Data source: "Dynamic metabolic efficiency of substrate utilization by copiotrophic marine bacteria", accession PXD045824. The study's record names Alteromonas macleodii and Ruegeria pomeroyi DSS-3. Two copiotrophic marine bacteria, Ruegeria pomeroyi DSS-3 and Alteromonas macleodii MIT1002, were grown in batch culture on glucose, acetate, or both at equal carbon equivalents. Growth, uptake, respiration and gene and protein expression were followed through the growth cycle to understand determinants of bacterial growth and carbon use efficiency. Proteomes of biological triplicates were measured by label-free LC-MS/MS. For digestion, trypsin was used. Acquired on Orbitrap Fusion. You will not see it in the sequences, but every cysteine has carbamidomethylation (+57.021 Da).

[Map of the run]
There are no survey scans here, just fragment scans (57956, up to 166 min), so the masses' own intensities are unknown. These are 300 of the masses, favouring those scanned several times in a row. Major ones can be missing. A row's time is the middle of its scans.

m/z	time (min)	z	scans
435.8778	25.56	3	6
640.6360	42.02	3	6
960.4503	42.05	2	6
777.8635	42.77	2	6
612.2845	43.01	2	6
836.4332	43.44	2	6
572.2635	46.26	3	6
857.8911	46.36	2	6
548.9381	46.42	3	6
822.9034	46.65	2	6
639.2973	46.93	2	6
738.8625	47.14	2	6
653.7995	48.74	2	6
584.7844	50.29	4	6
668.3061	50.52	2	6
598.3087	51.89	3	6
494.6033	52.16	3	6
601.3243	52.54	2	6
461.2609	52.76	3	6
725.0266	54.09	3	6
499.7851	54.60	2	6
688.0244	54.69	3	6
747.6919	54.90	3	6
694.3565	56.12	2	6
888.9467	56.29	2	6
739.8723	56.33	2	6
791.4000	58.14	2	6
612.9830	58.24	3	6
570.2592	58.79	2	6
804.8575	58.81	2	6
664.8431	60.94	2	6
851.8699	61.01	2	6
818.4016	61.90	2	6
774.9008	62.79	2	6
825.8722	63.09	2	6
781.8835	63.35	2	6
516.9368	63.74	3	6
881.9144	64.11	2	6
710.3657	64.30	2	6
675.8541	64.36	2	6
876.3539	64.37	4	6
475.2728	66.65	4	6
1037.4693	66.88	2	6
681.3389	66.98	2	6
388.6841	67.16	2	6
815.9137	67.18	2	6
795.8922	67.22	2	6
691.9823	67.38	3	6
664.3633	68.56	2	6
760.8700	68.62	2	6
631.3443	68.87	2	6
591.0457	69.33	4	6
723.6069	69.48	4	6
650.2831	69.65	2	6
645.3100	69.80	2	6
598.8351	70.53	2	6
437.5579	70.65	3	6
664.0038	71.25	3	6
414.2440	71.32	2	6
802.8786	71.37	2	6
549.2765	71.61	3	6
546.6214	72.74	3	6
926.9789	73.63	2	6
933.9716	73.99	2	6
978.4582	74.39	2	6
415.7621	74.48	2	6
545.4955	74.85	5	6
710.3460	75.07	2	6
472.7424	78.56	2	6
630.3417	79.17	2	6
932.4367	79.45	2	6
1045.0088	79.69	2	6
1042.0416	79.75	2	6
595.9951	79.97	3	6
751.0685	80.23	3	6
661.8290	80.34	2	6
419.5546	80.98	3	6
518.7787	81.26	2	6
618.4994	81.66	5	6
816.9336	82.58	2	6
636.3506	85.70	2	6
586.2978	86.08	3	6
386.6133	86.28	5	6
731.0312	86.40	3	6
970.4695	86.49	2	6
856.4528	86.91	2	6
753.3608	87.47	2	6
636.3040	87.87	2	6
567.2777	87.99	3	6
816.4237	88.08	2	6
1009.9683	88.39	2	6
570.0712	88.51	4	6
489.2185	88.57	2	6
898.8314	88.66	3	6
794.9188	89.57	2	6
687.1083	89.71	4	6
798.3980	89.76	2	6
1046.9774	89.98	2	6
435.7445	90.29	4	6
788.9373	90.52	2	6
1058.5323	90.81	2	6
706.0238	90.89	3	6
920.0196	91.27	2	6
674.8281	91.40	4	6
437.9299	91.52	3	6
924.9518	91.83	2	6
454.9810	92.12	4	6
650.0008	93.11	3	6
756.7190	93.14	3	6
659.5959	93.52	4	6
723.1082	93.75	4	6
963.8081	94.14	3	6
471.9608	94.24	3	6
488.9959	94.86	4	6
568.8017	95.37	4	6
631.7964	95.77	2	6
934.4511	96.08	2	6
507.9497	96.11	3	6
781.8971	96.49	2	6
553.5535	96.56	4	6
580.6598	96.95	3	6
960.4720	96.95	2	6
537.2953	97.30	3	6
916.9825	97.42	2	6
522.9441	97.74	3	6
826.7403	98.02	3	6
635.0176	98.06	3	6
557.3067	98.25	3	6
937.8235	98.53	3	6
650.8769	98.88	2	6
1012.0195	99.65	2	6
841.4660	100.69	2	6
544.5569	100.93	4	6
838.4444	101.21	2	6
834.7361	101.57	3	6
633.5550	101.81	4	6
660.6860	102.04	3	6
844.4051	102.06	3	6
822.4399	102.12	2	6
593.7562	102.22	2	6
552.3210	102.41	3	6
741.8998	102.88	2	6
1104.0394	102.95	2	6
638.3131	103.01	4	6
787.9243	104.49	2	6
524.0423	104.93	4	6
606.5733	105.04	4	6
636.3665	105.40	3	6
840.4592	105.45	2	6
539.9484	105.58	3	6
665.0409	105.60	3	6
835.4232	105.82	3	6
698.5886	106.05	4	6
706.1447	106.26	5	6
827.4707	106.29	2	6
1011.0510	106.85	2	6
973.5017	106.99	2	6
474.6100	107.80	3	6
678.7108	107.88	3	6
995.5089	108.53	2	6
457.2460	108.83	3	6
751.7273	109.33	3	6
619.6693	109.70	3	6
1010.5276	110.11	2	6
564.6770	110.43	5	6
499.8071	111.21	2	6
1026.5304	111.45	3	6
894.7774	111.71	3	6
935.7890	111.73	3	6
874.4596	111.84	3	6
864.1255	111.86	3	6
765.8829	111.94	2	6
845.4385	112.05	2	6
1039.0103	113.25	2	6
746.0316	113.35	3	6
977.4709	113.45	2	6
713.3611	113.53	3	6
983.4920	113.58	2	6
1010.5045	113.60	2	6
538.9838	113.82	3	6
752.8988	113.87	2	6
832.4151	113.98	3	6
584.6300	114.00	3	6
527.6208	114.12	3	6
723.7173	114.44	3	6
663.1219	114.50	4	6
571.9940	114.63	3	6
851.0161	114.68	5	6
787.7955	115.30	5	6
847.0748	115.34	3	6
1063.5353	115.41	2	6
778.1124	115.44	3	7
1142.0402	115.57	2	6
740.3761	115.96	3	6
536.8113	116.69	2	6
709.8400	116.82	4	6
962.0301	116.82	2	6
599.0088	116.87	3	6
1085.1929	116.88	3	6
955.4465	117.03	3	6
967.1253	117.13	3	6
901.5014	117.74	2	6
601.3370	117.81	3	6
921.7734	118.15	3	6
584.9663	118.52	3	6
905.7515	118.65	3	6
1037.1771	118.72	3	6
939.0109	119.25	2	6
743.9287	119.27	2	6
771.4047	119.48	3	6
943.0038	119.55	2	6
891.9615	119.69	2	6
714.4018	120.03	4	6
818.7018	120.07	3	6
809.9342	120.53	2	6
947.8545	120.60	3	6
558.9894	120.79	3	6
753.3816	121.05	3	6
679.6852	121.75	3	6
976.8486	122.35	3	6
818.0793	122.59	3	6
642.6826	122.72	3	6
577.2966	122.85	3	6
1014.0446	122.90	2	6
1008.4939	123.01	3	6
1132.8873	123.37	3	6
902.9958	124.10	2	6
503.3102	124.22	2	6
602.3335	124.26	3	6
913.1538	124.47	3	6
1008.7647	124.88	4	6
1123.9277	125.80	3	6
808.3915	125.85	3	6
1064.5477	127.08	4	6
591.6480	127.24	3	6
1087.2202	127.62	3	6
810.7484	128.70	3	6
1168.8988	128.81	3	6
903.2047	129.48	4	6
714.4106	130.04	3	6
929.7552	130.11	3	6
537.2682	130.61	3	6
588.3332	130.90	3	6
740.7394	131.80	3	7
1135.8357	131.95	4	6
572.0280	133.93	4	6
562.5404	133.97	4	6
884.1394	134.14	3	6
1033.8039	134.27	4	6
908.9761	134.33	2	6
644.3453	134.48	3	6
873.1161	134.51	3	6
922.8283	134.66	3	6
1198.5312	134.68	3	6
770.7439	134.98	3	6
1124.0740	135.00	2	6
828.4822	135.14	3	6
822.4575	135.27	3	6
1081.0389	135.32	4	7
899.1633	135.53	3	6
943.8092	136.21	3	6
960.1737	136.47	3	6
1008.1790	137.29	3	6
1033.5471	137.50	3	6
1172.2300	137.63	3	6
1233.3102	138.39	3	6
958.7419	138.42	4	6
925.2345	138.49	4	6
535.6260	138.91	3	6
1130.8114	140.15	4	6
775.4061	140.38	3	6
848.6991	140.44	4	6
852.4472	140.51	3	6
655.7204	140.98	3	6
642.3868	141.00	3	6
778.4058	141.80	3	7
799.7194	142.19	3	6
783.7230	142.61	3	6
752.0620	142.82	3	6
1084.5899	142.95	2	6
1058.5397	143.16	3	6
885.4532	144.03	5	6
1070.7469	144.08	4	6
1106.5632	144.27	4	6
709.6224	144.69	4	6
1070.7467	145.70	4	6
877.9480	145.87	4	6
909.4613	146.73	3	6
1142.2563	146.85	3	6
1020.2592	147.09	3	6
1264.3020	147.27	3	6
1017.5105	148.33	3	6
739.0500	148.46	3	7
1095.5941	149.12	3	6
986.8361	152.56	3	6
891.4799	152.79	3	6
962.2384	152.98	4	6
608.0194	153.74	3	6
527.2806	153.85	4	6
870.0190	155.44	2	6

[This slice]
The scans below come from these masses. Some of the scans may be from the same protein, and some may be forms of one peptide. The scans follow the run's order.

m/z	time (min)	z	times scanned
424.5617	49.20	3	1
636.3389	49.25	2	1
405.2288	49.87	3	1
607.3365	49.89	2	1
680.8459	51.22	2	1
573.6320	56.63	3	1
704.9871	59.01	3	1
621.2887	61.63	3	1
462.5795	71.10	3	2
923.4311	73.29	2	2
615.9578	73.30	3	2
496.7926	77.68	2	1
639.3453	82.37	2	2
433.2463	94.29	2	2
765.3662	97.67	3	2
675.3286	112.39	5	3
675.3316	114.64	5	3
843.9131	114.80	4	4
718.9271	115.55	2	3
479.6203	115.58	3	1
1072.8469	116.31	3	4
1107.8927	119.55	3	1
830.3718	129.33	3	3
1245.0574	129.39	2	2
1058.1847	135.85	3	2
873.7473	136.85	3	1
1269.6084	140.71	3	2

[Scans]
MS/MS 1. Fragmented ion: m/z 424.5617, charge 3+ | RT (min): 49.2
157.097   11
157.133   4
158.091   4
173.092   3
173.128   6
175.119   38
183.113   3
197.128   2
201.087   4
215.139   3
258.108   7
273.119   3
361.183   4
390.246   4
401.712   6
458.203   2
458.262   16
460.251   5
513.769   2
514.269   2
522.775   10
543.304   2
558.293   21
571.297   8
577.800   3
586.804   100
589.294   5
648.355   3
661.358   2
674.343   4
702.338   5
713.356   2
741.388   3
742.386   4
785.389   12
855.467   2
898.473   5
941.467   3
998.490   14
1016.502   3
Fragment assignments: 157.097 = b2, 158.091 = y1-NH3, 173.092 = int AE-CO, 175.119 = y1, 201.087 = int AE, 258.108 = int GAE, 273.119 = y2-NH3, 361.183 = y3, 401.712 = y7++, 460.251 = y4, 513.769 = y9-H2O++, 514.269 = y9-H2O++ M+1, 522.775 = y9++, 558.293 = y10++, 577.800 = y11-H2O++, 586.804 = y11++, 589.294 = y5, 785.389 = y7-NH3, 898.473 = y8-NH3
Top candidate: VGAELGREVADR
Confidence in the match: almost certain
Protein: Homocysteine S-methyltransferase family protein (SPO1884, Q5LS84)

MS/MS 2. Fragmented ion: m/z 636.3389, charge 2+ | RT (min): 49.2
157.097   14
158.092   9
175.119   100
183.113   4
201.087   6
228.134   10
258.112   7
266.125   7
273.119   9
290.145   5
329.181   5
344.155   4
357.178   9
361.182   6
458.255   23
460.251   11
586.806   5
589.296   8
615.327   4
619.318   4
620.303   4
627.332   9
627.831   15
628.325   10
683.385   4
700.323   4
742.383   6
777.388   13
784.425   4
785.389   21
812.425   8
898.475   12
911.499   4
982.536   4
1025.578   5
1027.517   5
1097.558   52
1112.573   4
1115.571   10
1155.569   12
The same neutral mass as scan 1, at another charge and at about the same time. Shared peaks include scan 1's b2, y1, y3, y4, y5 and y11++.
Fragment assignments: 157.097 = b2, 158.092 = y1-NH3, 175.119 = y1, 201.087 = int AE, 228.134 = b3, 273.119 = y2-NH3, 290.145 = y2, 329.181 = a4, 344.155 = y3-NH3, 357.178 = b4, 361.182 = y3, 458.255 = y8++, 460.251 = y4, 586.806 = y11++, 589.296 = y5, 627.332 = parent-H2O++, 627.831 = parent-NH3++, 683.385 = b7, 784.425 = a8, 785.389 = y7-NH3, 812.425 = b8, 898.475 = y8-NH3, 911.499 = b9, 982.536 = b10, 1027.517 = y9-NH3, 1097.558 = b11, 1115.571 = y10, 1155.569 = y11-NH3
Top candidate: VGAELGREVADR
Confidence in the match: almost certain
Protein: Homocysteine S-methyltransferase family protein (SPO1884, Q5LS84)

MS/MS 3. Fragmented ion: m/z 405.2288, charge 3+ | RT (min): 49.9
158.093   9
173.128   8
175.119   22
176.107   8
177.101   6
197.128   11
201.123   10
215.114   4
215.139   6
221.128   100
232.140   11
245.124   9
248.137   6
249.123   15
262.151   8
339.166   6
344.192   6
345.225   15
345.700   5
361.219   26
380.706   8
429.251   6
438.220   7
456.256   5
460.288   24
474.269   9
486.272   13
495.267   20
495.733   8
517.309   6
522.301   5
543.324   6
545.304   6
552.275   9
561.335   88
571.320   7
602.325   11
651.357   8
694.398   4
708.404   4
Fragment assignments: 158.093 = y1-NH3, 175.119 = y1, 215.114 = y2-NH3, 215.139 = a2, 232.140 = y2, 248.137 = b4-H2O++, 339.166 = b3-H2O, 345.225 = y3, 429.251 = y8++, 456.256 = y4-H2O, 474.269 = y4, 486.272 = y9++, 495.267 = b4-H2O, 545.304 = y5, 602.325 = y6, 651.357 = b6-H2O
Top candidate: ELNRVGAELGR
Confidence in the match: highly likely
Protein: Homocysteine S-methyltransferase family protein (SPO1884, Q5LS84)

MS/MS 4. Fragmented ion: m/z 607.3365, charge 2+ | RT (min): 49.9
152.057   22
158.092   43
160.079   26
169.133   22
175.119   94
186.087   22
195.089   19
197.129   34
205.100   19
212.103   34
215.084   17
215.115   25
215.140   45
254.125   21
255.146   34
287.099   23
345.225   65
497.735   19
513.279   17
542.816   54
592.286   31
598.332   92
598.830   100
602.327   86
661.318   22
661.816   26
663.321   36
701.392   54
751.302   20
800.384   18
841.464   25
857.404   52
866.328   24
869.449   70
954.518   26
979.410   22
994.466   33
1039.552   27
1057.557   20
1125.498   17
Same neutral mass as scan 3, in a different charge state and at about the same time. Shared peaks include scan 3's y1, y3 and y6.
Fragment assignments: 158.092 = y1-NH3, 175.119 = y1, 215.115 = y2-NH3, 215.140 = a2, 345.225 = y3, 513.279 = b4, 542.816 = y10++, 598.332 = parent-H2O++, 598.830 = parent-NH3++, 602.327 = y6, 701.392 = y7, 869.449 = b8, 954.518 = y9-NH3, 1039.552 = b10
Top candidate: ELNRVGAELGR
Confidence in the match: almost certain
Protein: Homocysteine S-methyltransferase family protein (SPO1884, Q5LS84)
Further peaks fit a co-eluting peptide: DGNDAPNAGQCPVMHGHAAGTGMR/4 at m/z 606.01, with 287.099 = b3, 592.286 = y6, 663.321 = y7, 800.384 = y8, 857.404 = y9, 994.466 = y10, 1125.498 = y11

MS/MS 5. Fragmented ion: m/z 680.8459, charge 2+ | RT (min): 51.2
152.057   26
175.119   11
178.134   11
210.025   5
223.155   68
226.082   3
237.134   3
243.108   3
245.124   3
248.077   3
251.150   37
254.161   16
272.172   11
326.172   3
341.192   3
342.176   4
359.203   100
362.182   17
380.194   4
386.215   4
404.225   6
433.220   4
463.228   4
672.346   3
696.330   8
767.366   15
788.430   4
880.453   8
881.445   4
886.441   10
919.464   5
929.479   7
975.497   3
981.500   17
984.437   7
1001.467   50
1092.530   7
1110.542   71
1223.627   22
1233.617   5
Fragment assignments: 175.119 = y1, 223.155 = a2, 251.150 = b2, 362.182 = b3-H2O, 380.194 = b3, 386.215 = y3-H2O, 404.225 = y3, 463.228 = b4-H2O, 696.330 = y5, 767.366 = y6, 880.453 = y7, 981.500 = y8, 1092.530 = y9-H2O, 1110.542 = y9, 1223.627 = y10
Top candidate: HIETLAYETQR
Confidence in the match: almost certain
Protein: Cytosine deaminase, putative (SPO2806, Q5LPP2)

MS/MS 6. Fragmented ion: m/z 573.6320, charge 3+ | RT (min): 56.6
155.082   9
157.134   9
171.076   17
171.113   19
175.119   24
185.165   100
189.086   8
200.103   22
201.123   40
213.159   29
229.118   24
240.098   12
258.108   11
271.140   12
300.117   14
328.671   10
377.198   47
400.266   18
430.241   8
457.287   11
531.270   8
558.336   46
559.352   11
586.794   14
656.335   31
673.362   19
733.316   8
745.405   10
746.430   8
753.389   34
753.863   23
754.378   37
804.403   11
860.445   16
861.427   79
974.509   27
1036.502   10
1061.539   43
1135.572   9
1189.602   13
Fragment assignments: 175.119 = y1, 200.103 = b3, 271.140 = b4, 400.266 = y3, 1036.502 = y8, 1135.572 = y9
Top candidate: AGAAALQVEDQTYPKR at M+1
Confidence in the match: more likely than not
Protein: 2-methylisocitrate lyase (SPO1470, Q5LTE4), if the peptide is right

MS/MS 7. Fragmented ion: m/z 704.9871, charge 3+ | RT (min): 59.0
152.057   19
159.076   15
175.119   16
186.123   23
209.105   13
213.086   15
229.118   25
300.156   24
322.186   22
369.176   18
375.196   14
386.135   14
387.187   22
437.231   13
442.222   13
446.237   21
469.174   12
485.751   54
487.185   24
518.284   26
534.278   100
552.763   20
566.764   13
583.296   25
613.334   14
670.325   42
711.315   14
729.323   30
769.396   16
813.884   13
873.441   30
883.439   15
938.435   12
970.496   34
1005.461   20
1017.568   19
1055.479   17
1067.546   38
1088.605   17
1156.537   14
Fragment assignments: none made
Top candidate: unidentified

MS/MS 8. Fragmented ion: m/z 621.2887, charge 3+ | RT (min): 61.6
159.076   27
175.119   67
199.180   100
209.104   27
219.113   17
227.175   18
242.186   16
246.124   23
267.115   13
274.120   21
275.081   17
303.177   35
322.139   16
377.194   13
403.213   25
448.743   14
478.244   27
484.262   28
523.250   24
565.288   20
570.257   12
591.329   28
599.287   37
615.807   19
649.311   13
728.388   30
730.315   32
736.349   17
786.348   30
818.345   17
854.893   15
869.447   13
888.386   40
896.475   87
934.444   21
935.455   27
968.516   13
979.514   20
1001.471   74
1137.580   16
Fragment assignments: 175.119 = y1, 199.180 = a2, 227.175 = b2, 275.081 = int GGC, 377.194 = y3, 448.743 = y8++, 478.244 = y4, 591.329 = y5, 728.388 = y6, 786.348 = y15-CH4SO++, 818.345 = y15++, 896.475 = y8, 979.514 = y9-CH4SO, 1137.580 = y11-CH4SO
Top candidate: IIGGCCGTM(ox)PAHLTAMR
Confidence in the match: highly likely
Protein: Homocysteine S-methyltransferase family protein (SPO1884, Q5LS84)

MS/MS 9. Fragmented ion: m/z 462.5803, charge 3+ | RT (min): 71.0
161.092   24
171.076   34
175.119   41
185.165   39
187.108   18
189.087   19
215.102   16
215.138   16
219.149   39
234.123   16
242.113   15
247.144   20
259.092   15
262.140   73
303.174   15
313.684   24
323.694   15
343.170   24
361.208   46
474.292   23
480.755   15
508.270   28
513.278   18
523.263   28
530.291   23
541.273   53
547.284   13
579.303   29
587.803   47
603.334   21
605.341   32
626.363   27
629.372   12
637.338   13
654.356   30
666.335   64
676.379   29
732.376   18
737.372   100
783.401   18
Fragment assignments: 262.140 = y2, 343.170 = b3, 361.208 = y3, 474.292 = y4, 513.278 = y9-H2O++, 523.263 = b5-H2O, 541.273 = b5, 603.334 = y5, 626.363 = a6, 654.356 = b6, 732.376 = y6, 783.401 = b7
Top candidate: GERPTLEEIVDK
Confidence in the match: almost certain
Protein: Homocysteine S-methyltransferase family protein (SPO1884, Q5LS84)

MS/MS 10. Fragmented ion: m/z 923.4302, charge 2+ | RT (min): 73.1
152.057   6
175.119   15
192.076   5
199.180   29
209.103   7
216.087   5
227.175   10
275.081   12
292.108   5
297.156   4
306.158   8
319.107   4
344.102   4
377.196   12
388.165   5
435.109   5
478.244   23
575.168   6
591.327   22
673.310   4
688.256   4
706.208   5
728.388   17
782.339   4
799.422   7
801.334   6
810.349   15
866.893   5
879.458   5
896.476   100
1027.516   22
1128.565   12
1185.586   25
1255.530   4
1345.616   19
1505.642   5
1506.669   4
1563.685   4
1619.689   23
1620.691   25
Compared with scan 8, this peptide measures about 16.00 Da lighter. Shared peaks include scan 8's b2, y1, y3, y4, y5, y6 and y8. Moved by the same mass, divided by the ion's charge: scan 8's y15++ to 810.349.
Fragment assignments: 175.119 = y1, 199.180 = a2, 209.103 = int AH, 227.175 = b2, 275.081 = int GGC, 306.158 = y2, 319.107 = int CGT, 377.196 = y3, 388.165 = int IGGC, 435.109 = int GGCC, 478.244 = y4, 591.327 = y5, 673.310 = y12++, 728.388 = y6, 799.422 = y7, 801.334 = b8-H2O, 810.349 = y15++, 866.893 = y16++, 879.458 = y8-NH3, 896.476 = y8, 1027.516 = y9, 1128.565 = y10, 1185.586 = y11, 1255.530 = b12, 1345.616 = y12, 1505.642 = y13, 1619.689 = y15, 1620.691 = y15 M+1
Top candidate: IIGGCCGTMPAHLTAMR
Confidence in the match: almost certain
Protein: Homocysteine S-methyltransferase family protein (SPO1884, Q5LS84)

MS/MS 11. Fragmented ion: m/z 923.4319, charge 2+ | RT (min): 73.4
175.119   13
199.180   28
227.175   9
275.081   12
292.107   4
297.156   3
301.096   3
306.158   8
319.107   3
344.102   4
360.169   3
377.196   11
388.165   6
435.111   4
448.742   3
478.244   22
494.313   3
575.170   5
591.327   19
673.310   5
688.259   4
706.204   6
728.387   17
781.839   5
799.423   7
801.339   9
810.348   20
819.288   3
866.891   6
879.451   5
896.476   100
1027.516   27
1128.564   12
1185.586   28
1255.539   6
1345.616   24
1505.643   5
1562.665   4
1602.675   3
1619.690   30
Same precursor as scan 10 and at about the same time. Shared peaks include scan 10's y10, y11, y12, y12++, y13, y15, y15++ and y16++.
Fragment assignments: 175.119 = y1, 199.180 = a2, 227.175 = b2, 275.081 = int GGC, 301.096 = int CGT-H2O, 306.158 = y2, 319.107 = int CGT, 360.169 = y3-NH3, 377.196 = y3, 388.165 = int IGGC, 435.111 = int GGCC, 448.742 = y8++, 478.244 = y4, 591.327 = y5, 673.310 = y12++, 728.387 = y6, 781.839 = y14++, 799.423 = y7, 801.339 = b8-H2O, 810.348 = y15++, 866.891 = y16++, 879.451 = y8-NH3, 896.476 = y8, 1027.516 = y9, 1128.564 = y10, 1185.586 = y11, 1255.539 = b12, 1345.616 = y12, 1505.643 = y13, 1562.665 = y14, 1602.675 = y15-NH3, 1619.690 = y15
Top candidate: IIGGCCGTMPAHLTAMR
Confidence in the match: almost certain
Protein: Homocysteine S-methyltransferase family protein (SPO1884, Q5LS84)

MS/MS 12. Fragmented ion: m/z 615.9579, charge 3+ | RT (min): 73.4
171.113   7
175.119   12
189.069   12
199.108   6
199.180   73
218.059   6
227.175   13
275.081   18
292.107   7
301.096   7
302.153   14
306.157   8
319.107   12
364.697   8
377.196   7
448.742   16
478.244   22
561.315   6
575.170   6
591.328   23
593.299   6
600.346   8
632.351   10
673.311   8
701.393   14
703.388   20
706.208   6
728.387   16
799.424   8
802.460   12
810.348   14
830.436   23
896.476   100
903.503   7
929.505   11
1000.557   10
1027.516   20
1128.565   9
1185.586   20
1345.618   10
Same neutral mass as scan 11, at another charge and at about the same time. Shared peaks include scan 11's y8, y8++, y9, y10, y11, y12, y12++ and y15++.
Fragment assignments: 171.113 = int IG, 175.119 = y1, 199.180 = a2, 218.059 = int GC, 227.175 = b2, 275.081 = int GGC, 301.096 = int CGT-H2O, 306.157 = y2, 319.107 = int CGT, 364.697 = y6++, 377.196 = y3, 448.742 = y8++, 478.244 = y4, 591.328 = y5, 593.299 = y11++, 673.311 = y12++, 728.387 = y6, 799.424 = y7, 810.348 = y15++, 896.476 = y8, 1027.516 = y9, 1128.565 = y10, 1185.586 = y11, 1345.618 = y12
Top candidate: IIGGCCGTMPAHLTAMR
Confidence in the match: almost certain
Protein: Homocysteine S-methyltransferase family protein (SPO1884, Q5LS84)

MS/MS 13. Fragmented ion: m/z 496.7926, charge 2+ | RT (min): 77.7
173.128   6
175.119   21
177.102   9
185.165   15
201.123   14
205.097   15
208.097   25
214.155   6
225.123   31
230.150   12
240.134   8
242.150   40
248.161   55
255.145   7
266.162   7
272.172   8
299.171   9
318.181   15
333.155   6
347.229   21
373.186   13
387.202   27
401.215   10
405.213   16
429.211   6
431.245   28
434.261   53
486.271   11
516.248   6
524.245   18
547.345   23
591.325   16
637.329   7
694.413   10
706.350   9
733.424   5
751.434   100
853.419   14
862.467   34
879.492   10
Fragment assignments: 173.128 = int LS-CO, 177.102 = int GF-CO, 201.123 = int LS, 205.097 = int GF, 214.155 = a2, 225.123 = b2-NH3, 230.150 = y2-H2O, 242.150 = b2, 248.161 = y2, 299.171 = b3, 318.181 = int GFL, 333.155 = int QGF, 347.229 = y3, 405.213 = int GFLS, 429.211 = b4-NH3, 431.245 = y8-H2O++, 434.261 = y4, 547.345 = y5, 694.413 = y6, 733.424 = y7-H2O, 751.434 = y7, 862.467 = y8-NH3, 879.492 = y8
Top candidate: LQGFLSVTK
Confidence in the match: almost certain
Protein: His/Glu/Gln/Arg/opine family ABC transporter, ATP-binding protein (SPO1307, Q5LTV5)

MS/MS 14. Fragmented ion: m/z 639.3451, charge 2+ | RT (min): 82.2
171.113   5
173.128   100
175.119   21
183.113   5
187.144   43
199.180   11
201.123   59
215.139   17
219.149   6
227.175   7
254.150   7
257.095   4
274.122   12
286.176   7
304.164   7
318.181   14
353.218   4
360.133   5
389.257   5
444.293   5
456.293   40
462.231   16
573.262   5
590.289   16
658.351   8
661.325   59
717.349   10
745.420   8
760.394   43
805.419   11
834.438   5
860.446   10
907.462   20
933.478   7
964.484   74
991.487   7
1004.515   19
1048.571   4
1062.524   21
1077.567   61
Fragment assignments: 171.113 = int LG, 173.128 = a2, 175.119 = y1, 183.113 = b2-H2O, 201.123 = b2, 304.164 = y2, 318.181 = int LGF, 353.218 = b4-H2O, 462.231 = y4, 573.262 = y5-NH3, 590.289 = y5, 661.325 = y6, 760.394 = y7, 907.462 = y8, 964.484 = y9, 1077.567 = y10
Top candidate: TVLGFVAQGTER
Confidence in the match: almost certain
Protein: Homocysteine S-methyltransferase family protein (SPO1884, Q5LS84)

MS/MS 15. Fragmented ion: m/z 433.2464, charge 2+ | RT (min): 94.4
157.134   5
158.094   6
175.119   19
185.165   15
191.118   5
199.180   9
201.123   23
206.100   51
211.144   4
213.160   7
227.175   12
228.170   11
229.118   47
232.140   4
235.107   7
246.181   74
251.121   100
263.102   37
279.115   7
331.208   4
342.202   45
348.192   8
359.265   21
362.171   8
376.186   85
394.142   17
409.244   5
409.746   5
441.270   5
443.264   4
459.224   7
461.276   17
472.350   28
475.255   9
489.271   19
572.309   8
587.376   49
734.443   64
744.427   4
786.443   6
Fragment assignments: 185.165 = int IV-CO, 199.180 = int LI-CO, 201.123 = int DL-CO, 213.160 = int IV, 227.175 = int LI, 228.170 = y2-H2O, 229.118 = int DL, 235.107 = int FD-CO, 246.181 = y2, 251.121 = a2, 263.102 = int FD, 279.115 = b2, 342.202 = int DLI, 359.265 = y3, 376.186 = int FDL, 394.142 = b3, 441.270 = int DLIV, 472.350 = y4, 489.271 = int FDLI, 587.376 = y5, 734.443 = y6
Top candidate: MFDLIVK
Confidence in the match: almost certain
Protein: Cytosine deaminase, putative (SPO2806, Q5LPP2)

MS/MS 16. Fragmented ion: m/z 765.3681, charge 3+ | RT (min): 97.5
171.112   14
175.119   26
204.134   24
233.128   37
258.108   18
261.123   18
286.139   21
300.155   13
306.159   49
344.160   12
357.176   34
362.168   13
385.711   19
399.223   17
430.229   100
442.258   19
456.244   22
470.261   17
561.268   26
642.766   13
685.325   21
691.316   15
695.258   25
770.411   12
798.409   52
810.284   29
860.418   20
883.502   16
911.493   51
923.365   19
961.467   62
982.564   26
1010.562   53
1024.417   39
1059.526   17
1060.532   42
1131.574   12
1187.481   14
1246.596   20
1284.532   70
Fragment assignments: 175.119 = y1, 233.128 = int PY-CO, 261.123 = int PY, 286.139 = b3, 306.159 = y2, 344.160 = int PYT-H2O, 357.176 = int DQL, 362.168 = int PYT, 470.261 = int DQLI, 642.766 = y10++, 685.325 = b6, 695.258 = y5, 770.411 = a7, 798.409 = b7, 810.284 = y6, 860.418 = y14-H2O++, 883.502 = a8, 911.493 = b8, 923.365 = y7, 982.564 = a9, 1010.562 = b9, 1024.417 = y8, 1187.481 = y9, 1284.532 = y10
Top candidate: IDGRDQLIVPYTLDCNDMR
Confidence in the match: almost certain
Protein: Chitooligosaccharide deacetylase (SPO0872, Q5LV30)

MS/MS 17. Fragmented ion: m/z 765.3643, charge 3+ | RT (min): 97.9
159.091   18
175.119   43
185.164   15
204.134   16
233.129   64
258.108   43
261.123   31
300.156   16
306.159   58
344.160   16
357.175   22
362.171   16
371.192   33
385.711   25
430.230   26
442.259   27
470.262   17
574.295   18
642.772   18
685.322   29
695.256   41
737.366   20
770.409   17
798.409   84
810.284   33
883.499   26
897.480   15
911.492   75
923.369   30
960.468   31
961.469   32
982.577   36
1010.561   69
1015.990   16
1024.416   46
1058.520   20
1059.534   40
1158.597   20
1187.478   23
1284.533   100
Same precursor as scan 16 and at about the same time. Shared peaks include scan 16's y2, y5, y6, y7, y8, y9, y10 and y10++.
Fragment assignments: 175.119 = y1, 233.129 = int PY-CO, 261.123 = int PY, 306.159 = y2, 344.160 = int PYT-H2O, 357.175 = int DQL, 362.171 = int PYT, 470.262 = int DQLI, 642.772 = y10++, 685.322 = b6, 695.256 = y5, 770.409 = a7, 798.409 = b7, 810.284 = y6, 883.499 = a8, 911.492 = b8, 923.369 = y7, 1010.561 = b9, 1024.416 = y8, 1187.478 = y9, 1284.533 = y10
Top candidate: IDGRDQLIVPYTLDCNDMR
Confidence in the match: almost certain
Protein: Chitooligosaccharide deacetylase (SPO0872, Q5LV30)

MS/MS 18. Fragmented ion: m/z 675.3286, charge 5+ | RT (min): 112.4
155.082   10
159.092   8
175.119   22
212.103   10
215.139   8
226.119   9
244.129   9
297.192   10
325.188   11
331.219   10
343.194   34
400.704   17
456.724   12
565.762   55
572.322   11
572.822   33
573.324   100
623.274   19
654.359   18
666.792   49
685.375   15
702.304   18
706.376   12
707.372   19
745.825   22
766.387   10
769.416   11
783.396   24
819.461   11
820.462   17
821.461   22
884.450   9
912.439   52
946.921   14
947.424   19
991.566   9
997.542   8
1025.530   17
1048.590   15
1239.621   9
Fragment assignments: 155.082 = int GP, 175.119 = y1, 212.103 = b4-NH3++, 215.139 = int TL, 226.119 = int AGP, 244.129 = int DK, 331.219 = y2, 343.194 = y6++, 400.704 = y7++, 456.724 = b8++, 565.762 = y11++, 623.274 = y12++, 654.359 = b6, 666.792 = y13++, 685.375 = y6, 702.304 = y14++, 745.825 = y15++, 769.416 = b14++, 783.396 = b7, 884.450 = a8, 912.439 = b8, 946.921 = y19++, 947.424 = y19++ M+1, 1025.530 = b9, 1239.621 = b11
Top candidate: GERPTLEEIVDKIGPFTSASDGTGDDAGPERR
Confidence in the match: almost certain
Protein: Homocysteine S-methyltransferase family protein (SPO1884, Q5LS84)

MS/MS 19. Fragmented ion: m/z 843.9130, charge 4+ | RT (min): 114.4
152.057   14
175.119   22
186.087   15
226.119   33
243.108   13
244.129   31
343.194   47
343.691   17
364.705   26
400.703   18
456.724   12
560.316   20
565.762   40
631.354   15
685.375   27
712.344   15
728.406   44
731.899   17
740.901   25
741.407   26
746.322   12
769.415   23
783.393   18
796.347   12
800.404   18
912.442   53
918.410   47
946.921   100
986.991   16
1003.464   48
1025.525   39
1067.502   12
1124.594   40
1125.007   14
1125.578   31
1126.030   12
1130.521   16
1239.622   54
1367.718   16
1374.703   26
Same neutral mass as scan 18, in a different charge state, but 2 min later. Recurring here: scan 18's b11, b14++, y1, y6, y6++, y7++, y11++ and y19++.
Fragment assignments: 175.119 = y1, 226.119 = int AGP, 244.129 = int DK, 343.194 = y6++, 400.703 = y7++, 456.724 = b8++, 565.762 = y11++, 685.375 = y6, 731.899 = b13-H2O++, 740.901 = b13++, 741.407 = b13++ M+1, 769.415 = b14++, 783.393 = b7, 796.347 = y16++, 800.404 = y7, 912.442 = b8, 918.410 = y18++, 946.921 = y19++, 1003.464 = y20++, 1025.525 = b9, 1067.502 = y21++, 1124.594 = b10, 1130.521 = y11, 1239.622 = b11, 1367.718 = b12
Top candidate: GERPTLEEIVDKIGPFTSASDGTGDDAGPERR
Confidence in the match: highly likely
Protein: Homocysteine S-methyltransferase family protein (SPO1884, Q5LS84)

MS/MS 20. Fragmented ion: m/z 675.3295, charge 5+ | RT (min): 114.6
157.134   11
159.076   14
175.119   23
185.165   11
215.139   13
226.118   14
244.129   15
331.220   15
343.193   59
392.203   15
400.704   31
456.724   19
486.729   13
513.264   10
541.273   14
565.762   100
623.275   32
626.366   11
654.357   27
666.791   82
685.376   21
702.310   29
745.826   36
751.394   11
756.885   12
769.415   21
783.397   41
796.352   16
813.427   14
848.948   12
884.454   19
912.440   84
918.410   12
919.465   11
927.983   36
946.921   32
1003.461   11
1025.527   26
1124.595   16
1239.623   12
Same precursor as scan 18, but 2 min later. The peaks in common include scan 18's y6++, y7++, y11++, y12++, y13++, y14++, y15++ and y19++.
Fragment assignments: 159.076 = a2, 175.119 = y1, 215.139 = int TL, 226.118 = int AGP, 244.129 = int DK, 331.220 = y2, 343.193 = y6++, 392.203 = b7++, 400.704 = y7++, 456.724 = b8++, 486.729 = y9++, 513.264 = b9++, 541.273 = b5, 565.762 = y11++, 623.275 = y12++, 626.366 = a6, 654.357 = b6, 666.791 = y13++, 685.376 = y6, 702.310 = y14++, 745.826 = y15++, 769.415 = b14++, 783.397 = b7, 796.352 = y16++, 912.440 = b8, 918.410 = y18++, 946.921 = y19++, 1003.461 = y20++, 1025.527 = b9, 1124.595 = b10, 1239.623 = b11
Top candidate: GERPTLEEIVDKIGPFTSASDGTGDDAGPERR
Confidence in the match: almost certain
Protein: Homocysteine S-methyltransferase family protein (SPO1884, Q5LS84)

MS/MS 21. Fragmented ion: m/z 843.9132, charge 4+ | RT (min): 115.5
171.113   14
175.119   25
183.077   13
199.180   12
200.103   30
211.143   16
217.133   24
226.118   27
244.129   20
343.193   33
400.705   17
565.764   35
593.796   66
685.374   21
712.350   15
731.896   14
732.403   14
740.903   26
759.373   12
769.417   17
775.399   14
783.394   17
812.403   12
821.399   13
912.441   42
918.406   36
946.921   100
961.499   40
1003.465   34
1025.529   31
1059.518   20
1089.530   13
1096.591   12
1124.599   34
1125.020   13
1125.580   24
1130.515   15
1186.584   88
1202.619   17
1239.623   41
The same precursor as scan 19. The peaks in common include scan 19's y6, y6++, y7++, y11, y11++, y18++, y19++ and y20++.
Fragment assignments: 171.113 = int IG, 175.119 = y1, 226.118 = int AGP, 244.129 = int DK, 343.193 = y6++, 400.705 = y7++, 565.764 = y11++, 685.374 = y6, 731.896 = b13-H2O++, 732.403 = b13-H2O++ M+1, 740.903 = b13++, 769.417 = b14++, 783.394 = b7, 912.441 = b8, 918.406 = y18++, 946.921 = y19++, 1003.465 = y20++, 1025.529 = b9, 1124.599 = b10, 1125.020 = y22++, 1130.515 = y11, 1239.623 = b11
Top candidate: GERPTLEEIVDKIGPFTSASDGTGDDAGPERR
Confidence in the match: highly likely
Protein: Homocysteine S-methyltransferase family protein (SPO1884, Q5LS84)

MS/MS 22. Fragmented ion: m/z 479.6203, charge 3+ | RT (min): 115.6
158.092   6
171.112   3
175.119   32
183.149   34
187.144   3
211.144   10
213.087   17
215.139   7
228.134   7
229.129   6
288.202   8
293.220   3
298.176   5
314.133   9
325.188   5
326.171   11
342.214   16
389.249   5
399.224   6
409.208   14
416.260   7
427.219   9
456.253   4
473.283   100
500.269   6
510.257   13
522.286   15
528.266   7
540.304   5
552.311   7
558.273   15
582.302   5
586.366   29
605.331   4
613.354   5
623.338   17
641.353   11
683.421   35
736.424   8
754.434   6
Fragment assignments: 158.092 = y1-NH3, 171.112 = a2, 175.119 = y1, 183.149 = int LP-CO, 187.144 = int IT-CO, 211.144 = int LP, 213.087 = int PD, 215.139 = int IT, 228.134 = int IGG, 229.129 = y2-NH3, 314.133 = b3, 325.188 = int PIGG, 326.171 = int PDI, 342.214 = y7++, 399.224 = a4, 409.208 = b4-H2O, 416.260 = y4, 427.219 = b4, 456.253 = y5-NH3, 473.283 = y5, 500.269 = a5, 510.257 = b5-H2O, 528.266 = b5, 540.304 = int PDITL, 586.366 = y6, 613.354 = a6, 623.338 = b6-H2O, 641.353 = b6, 683.421 = y7, 736.424 = b7-H2O, 754.434 = b7
Top candidate: TPDITLLPIGGLAR
Confidence in the match: almost certain
Protein: Zinc metalloprotease (SPO1636, Q5LSX8)

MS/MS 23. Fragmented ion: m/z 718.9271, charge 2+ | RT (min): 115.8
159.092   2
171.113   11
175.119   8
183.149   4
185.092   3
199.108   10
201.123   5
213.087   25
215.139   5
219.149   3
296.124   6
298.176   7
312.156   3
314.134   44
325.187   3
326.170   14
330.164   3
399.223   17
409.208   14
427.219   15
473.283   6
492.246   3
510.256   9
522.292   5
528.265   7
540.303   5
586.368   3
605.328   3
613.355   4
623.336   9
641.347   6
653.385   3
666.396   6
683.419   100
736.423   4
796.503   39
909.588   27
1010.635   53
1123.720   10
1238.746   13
The same neutral mass as scan 22, at another charge and at about the same time. Shared peaks include scan 22's b3, b4, b5, b6, y1, y5, y6 and y7.
Fragment assignments: 171.113 = a2, 175.119 = y1, 185.092 = int PD-CO, 199.108 = b2, 213.087 = int PD, 215.139 = int IT, 296.124 = b3-H2O, 312.156 = int DIT-H2O, 314.134 = b3, 325.187 = int PIGG, 326.170 = int PDI, 330.164 = int DIT, 399.223 = a4, 409.208 = b4-H2O, 427.219 = b4, 473.283 = y5, 510.256 = b5-H2O, 528.265 = b5, 540.303 = int PDITL, 586.368 = y6, 613.355 = a6, 623.336 = b6-H2O, 641.347 = b6, 653.385 = int PDITLL, 666.396 = y7-NH3, 683.419 = y7, 736.423 = b7-H2O, 796.503 = y8, 909.588 = y9, 1010.635 = y10, 1123.720 = y11, 1238.746 = y12
Top candidate: TPDITLLPIGGLAR
Confidence in the match: almost certain
Protein: Zinc metalloprotease (SPO1636, Q5LSX8)

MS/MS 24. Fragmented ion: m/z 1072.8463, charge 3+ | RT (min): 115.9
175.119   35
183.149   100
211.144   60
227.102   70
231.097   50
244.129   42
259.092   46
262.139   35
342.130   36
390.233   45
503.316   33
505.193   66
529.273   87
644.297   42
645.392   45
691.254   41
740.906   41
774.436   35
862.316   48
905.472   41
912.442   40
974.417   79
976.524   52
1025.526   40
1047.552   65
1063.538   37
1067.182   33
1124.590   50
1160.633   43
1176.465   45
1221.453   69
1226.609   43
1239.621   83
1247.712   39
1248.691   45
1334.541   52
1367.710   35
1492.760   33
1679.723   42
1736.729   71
Relative to scan 18, this peptide measures about 156.09 Da lighter. Shared peaks include scan 18's b8, b9, b11 and y1. Moved by the same mass: scan 18's y6 to 529.273 (y5 here).
Fragment assignments: 175.119 = y1, 227.102 = int PE, 244.129 = int DK, 262.139 = b5-H2O++, 529.273 = y5, 644.297 = y6, 740.906 = b13++, 912.442 = b8, 974.417 = y10, 976.524 = b18-H2O++, 1025.526 = b9, 1067.182 = parent-NH3+++, 1124.590 = b10, 1176.465 = y12, 1239.621 = b11, 1334.541 = y14, 1367.710 = b12, 1679.723 = y17, 1736.729 = y18
Top candidate: GERPTLEEIVDKIGPFTSASDGTGDDAGPER
Confidence in the match: highly likely
Protein: Homocysteine S-methyltransferase family protein (SPO1884, Q5LS84)
Further peaks fit a co-eluting peptide: EETPEYDADGNPIVTEDDEDEDDQANMSLAAMEAALKDK/4 at m/z 1071.96, with 259.092 = b2, 390.233 = y3, 503.316 = y4, 645.392 = y6, 774.436 = y7, 905.472 = y8, 1047.552 = y10, 1160.633 = y11, 1221.453 = b11

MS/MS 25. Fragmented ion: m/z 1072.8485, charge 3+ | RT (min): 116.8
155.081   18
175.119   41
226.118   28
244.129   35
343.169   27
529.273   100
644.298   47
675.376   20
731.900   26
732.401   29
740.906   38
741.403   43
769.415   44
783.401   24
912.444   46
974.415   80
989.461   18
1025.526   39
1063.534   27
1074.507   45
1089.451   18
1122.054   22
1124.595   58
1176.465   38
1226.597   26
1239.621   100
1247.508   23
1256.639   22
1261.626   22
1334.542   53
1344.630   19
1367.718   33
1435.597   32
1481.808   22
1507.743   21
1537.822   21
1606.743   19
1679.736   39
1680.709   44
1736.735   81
The same precursor as scan 24. Recurring here: that scan's y1, y5, y6, y10, y12, y14, y17 and y18.
Fragment assignments: 155.081 = int GP, 175.119 = y1, 226.118 = int AGP, 244.129 = int DK, 343.169 = b3, 529.273 = y5, 644.298 = y6, 731.900 = b13-H2O++, 732.401 = b13-NH3++, 740.906 = b13++, 741.403 = b13++ M+1, 769.415 = b14++, 783.401 = b7, 912.444 = b8, 974.415 = y10, 989.461 = y20++, 1025.526 = b9, 1089.451 = y11, 1122.054 = b21++, 1124.595 = b10, 1176.465 = y12, 1239.621 = b11, 1247.508 = y13, 1334.542 = y14, 1344.630 = b26++, 1367.718 = b12, 1435.597 = y15, 1537.822 = b14, 1679.736 = y17, 1736.735 = y18
Top candidate: GERPTLEEIVDKIGPFTSASDGTGDDAGPER
Confidence in the match: almost certain
Protein: Homocysteine S-methyltransferase family protein (SPO1884, Q5LS84)

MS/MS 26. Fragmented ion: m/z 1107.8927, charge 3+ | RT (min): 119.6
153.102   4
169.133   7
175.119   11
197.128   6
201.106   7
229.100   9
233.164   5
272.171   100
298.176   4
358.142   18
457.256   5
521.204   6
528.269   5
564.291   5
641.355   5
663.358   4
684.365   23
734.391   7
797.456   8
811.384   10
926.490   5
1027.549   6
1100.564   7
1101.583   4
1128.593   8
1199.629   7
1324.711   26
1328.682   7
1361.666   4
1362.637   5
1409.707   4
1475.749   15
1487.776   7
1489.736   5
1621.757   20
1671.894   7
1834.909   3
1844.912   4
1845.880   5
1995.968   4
Fragment assignments: none made
Top candidate: none found

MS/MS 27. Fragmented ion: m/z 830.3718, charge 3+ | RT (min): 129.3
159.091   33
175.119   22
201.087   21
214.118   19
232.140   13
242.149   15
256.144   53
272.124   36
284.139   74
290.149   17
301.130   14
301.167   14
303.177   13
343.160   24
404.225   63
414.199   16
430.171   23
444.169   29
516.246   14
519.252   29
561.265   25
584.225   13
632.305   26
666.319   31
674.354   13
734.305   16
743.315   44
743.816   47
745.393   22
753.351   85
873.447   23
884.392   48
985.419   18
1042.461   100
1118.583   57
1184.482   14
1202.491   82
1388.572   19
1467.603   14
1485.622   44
Fragment assignments: 159.091 = imm. W, 175.119 = y1, 201.087 = int AE, 214.118 = b3, 232.140 = y2, 242.149 = int LAG, 256.144 = int PW-CO, 272.124 = int AAE, 284.139 = int PW, 290.149 = int AFA, 303.177 = y3, 343.160 = b4, 404.225 = y4, 414.199 = b5, 444.169 = int PWC, 519.252 = y5, 561.265 = b6, 632.305 = b7, 666.319 = y6, 734.305 = y13-H2O++, 743.315 = y13++, 743.816 = y13++ M+1, 745.393 = b8, 753.351 = y7, 873.447 = b10, 884.392 = y8, 1042.461 = y10, 1184.482 = y11-H2O, 1202.491 = y11, 1388.572 = y12, 1467.603 = y13-H2O, 1485.622 = y13
Top candidate: AAAEAFALAGMPWCGTMSFDTAGR
Confidence in the match: almost certain
Protein: Homocysteine S-methyltransferase family protein (SPO1884, Q5LS84)

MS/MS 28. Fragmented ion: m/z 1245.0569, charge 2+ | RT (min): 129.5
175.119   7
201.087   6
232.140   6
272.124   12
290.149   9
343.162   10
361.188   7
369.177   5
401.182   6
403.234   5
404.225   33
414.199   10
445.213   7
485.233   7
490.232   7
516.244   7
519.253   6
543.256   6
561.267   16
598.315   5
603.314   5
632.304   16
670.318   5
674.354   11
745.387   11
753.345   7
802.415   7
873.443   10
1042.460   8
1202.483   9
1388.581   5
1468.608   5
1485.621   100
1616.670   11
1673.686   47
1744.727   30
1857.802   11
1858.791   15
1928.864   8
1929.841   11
The same neutral mass as scan 27, at another charge and at about the same time. Shared peaks include scan 27's y2, y4, y5, y7, y10, y11, y12 and y13.
Fragment assignments: 175.119 = y1, 201.087 = int AE, 232.140 = y2, 272.124 = int AAE, 290.149 = int AFA, 343.162 = b4, 403.234 = int AFAL, 404.225 = y4, 414.199 = b5, 519.253 = y5, 543.256 = b6-H2O, 561.267 = b6, 632.304 = b7, 745.387 = b8, 753.345 = y7, 873.443 = b10, 1042.460 = y10, 1202.483 = y11, 1388.581 = y12, 1468.608 = y13-NH3, 1485.621 = y13, 1616.670 = y14, 1673.686 = y15, 1744.727 = y16, 1857.802 = y17, 1858.791 = y17 M+1, 1928.864 = y18
Top candidate: AAAEAFALAGMPWCGTMSFDTAGR
Confidence in the match: almost certain
Protein: Homocysteine S-methyltransferase family protein (SPO1884, Q5LS84)

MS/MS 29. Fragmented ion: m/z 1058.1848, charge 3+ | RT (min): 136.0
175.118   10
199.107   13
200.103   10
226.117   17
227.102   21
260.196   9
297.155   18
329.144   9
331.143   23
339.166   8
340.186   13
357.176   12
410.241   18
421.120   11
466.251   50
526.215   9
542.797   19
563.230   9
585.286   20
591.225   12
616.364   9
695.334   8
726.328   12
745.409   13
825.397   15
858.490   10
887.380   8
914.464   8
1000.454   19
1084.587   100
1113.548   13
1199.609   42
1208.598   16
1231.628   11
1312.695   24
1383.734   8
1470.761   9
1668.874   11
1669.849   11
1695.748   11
Fragment assignments: 199.107 = int PT, 200.103 = int QA, 226.117 = int PQ, 227.102 = int EP, 260.196 = y2, 297.155 = int PQA, 331.143 = b3, 339.166 = int QEV-H2O, 340.186 = int PEL, 357.176 = int QEV, 410.241 = int PQAL, 421.120 = int CME, 542.797 = y9++, 563.230 = a5, 585.286 = int PTSALD, 591.225 = b5, 616.364 = y5, 726.328 = int PELEQE, 745.409 = y6, 858.490 = y7, 887.380 = b8, 1000.454 = b9, 1084.587 = y9, 1113.548 = b10, 1199.609 = y10, 1312.695 = y11, 1383.734 = y12, 1470.761 = y13, 1668.874 = y15
Top candidate: GLCMEPQALLFDEPTSALDPELEQEVIK
Confidence in the match: almost certain
Protein: His/Glu/Gln/Arg/opine family ABC transporter, ATP-binding protein (SPO1307, Q5LTV5)

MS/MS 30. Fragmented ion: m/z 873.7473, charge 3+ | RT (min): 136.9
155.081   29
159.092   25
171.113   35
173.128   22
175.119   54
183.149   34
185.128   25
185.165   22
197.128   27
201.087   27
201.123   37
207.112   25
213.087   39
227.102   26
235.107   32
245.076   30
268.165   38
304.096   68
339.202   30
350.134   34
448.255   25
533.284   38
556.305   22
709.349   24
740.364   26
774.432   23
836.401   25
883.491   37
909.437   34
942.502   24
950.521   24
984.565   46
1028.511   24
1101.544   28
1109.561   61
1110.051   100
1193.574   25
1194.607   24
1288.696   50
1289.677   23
Fragment assignments: none made
Top candidate: no peptide assigned

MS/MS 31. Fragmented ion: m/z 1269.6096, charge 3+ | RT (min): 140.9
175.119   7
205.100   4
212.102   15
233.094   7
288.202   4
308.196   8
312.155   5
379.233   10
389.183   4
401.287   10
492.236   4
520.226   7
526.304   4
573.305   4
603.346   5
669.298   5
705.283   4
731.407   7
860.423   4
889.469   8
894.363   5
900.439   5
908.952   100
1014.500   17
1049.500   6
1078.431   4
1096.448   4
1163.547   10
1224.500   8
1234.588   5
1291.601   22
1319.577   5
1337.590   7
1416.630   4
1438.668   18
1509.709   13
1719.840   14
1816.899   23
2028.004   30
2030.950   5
Fragment assignments: 175.119 = y1, 205.100 = a2, 212.102 = int PN, 233.094 = b2, 288.202 = y2, 308.196 = int PPL, 379.233 = int PPLA, 389.183 = int MGVT, 401.287 = y3, 520.226 = b5, 526.304 = int PPLAF, 603.346 = y5, 731.407 = y7, 860.423 = y17++, 889.469 = y9, 894.363 = b9, 900.439 = y18-NH3++, 908.952 = y18++, 1014.500 = y20++, 1049.500 = y10, 1078.431 = b11-H2O, 1096.448 = b11, 1163.547 = y11, 1224.500 = b12, 1234.588 = y12, 1291.601 = y13, 1319.577 = b13-H2O, 1337.590 = b13, 1438.668 = y14, 1509.709 = y15, 1719.840 = y17, 1816.899 = y18, 2028.004 = y20
Top candidate: TMMGVTSADMAQLVETLPNPPLAFGANCGTGASDILR
Confidence in the match: almost certain
Protein: Homocysteine S-methyltransferase family protein (SPO1884, Q5LS84)

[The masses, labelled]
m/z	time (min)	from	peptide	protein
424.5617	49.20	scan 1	VGAELGREVADR	Homocysteine S-methyltransferase family protein (Q5LS84)
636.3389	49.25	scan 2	VGAELGREVADR	Homocysteine S-methyltransferase family protein (Q5LS84)
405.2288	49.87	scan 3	ELNRVGAELGR	Homocysteine S-methyltransferase family protein (Q5LS84)
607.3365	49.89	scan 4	ELNRVGAELGR	Homocysteine S-methyltransferase family protein (Q5LS84)
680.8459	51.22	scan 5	HIETLAYETQR	Cytosine deaminase, putative (Q5LPP2)
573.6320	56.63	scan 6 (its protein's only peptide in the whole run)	AGAAALQVEDQTYPKR at M+1 (uncertain)	2-methylisocitrate lyase (Q5LTE4), if the peptide is right (rests on one peptide)
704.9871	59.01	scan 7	not assigned	-
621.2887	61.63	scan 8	IIGGCCGTM(ox)PAHLTAMR	Homocysteine S-methyltransferase family protein (Q5LS84)
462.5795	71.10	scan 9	GERPTLEEIVDK	Homocysteine S-methyltransferase family protein (Q5LS84)
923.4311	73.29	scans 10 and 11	IIGGCCGTMPAHLTAMR	Homocysteine S-methyltransferase family protein (Q5LS84)
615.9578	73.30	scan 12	IIGGCCGTMPAHLTAMR	Homocysteine S-methyltransferase family protein (Q5LS84)
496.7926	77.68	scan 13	LQGFLSVTK	His/Glu/Gln/Arg/opine family ABC transporter, ATP-binding protein (Q5LTV5)
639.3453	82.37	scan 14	TVLGFVAQGTER	Homocysteine S-methyltransferase family protein (Q5LS84)
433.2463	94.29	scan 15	MFDLIVK	Cytosine deaminase, putative (Q5LPP2)
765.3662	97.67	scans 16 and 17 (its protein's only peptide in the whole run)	IDGRDQLIVPYTLDCNDMR	Chitooligosaccharide deacetylase (Q5LV30) (rests on one peptide)
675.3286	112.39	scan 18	GERPTLEEIVDKIGPFTSASDGTGDDAGPERR	Homocysteine S-methyltransferase family protein (Q5LS84)
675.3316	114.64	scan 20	GERPTLEEIVDKIGPFTSASDGTGDDAGPERR	Homocysteine S-methyltransferase family protein (Q5LS84)
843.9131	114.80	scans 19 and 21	GERPTLEEIVDKIGPFTSASDGTGDDAGPERR	Homocysteine S-methyltransferase family protein (Q5LS84)
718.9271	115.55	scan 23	TPDITLLPIGGLAR	Zinc metalloprotease (Q5LSX8)
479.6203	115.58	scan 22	TPDITLLPIGGLAR	Zinc metalloprotease (Q5LSX8)
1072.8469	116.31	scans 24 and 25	GERPTLEEIVDKIGPFTSASDGTGDDAGPER	Homocysteine S-methyltransferase family protein (Q5LS84)
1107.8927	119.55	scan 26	not assigned	-
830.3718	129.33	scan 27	AAAEAFALAGMPWCGTMSFDTAGR	Homocysteine S-methyltransferase family protein (Q5LS84)
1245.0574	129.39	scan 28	AAAEAFALAGMPWCGTMSFDTAGR	Homocysteine S-methyltransferase family protein (Q5LS84)
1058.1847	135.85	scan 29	GLCMEPQALLFDEPTSALDPELEQEVIK	His/Glu/Gln/Arg/opine family ABC transporter, ATP-binding protein (Q5LTV5)
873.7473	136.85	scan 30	not assigned	-
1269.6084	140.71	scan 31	TMMGVTSADMAQLVETLPNPPLAFGANCGTGASDILR	Homocysteine S-methyltransferase family protein (Q5LS84)

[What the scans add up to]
- Scans 1, 2, 3, 4, 8, 9, 10, 11, 12, 14, 18, 19, 20, 21, 24, 25, 27, 28 and 31: 9 peptides of Homocysteine S-methyltransferase family protein (SPO1884, Q5LS84). These scans cover residues 85-100, 161-233, 274-290 and 299-330 of its 339 residues.
- Scans 5 and 15: 2 peptides of Cytosine deaminase, putative (SPO2806, Q5LPP2). These scans cover residues 1-7 and 221-231 of its 430 residues.
- Scans 13 and 29: 2 peptides of His/Glu/Gln/Arg/opine family ABC transporter, ATP-binding protein (SPO1307, Q5LTV5). These scans cover residues 166-193 and 248-256 of its 258 residues.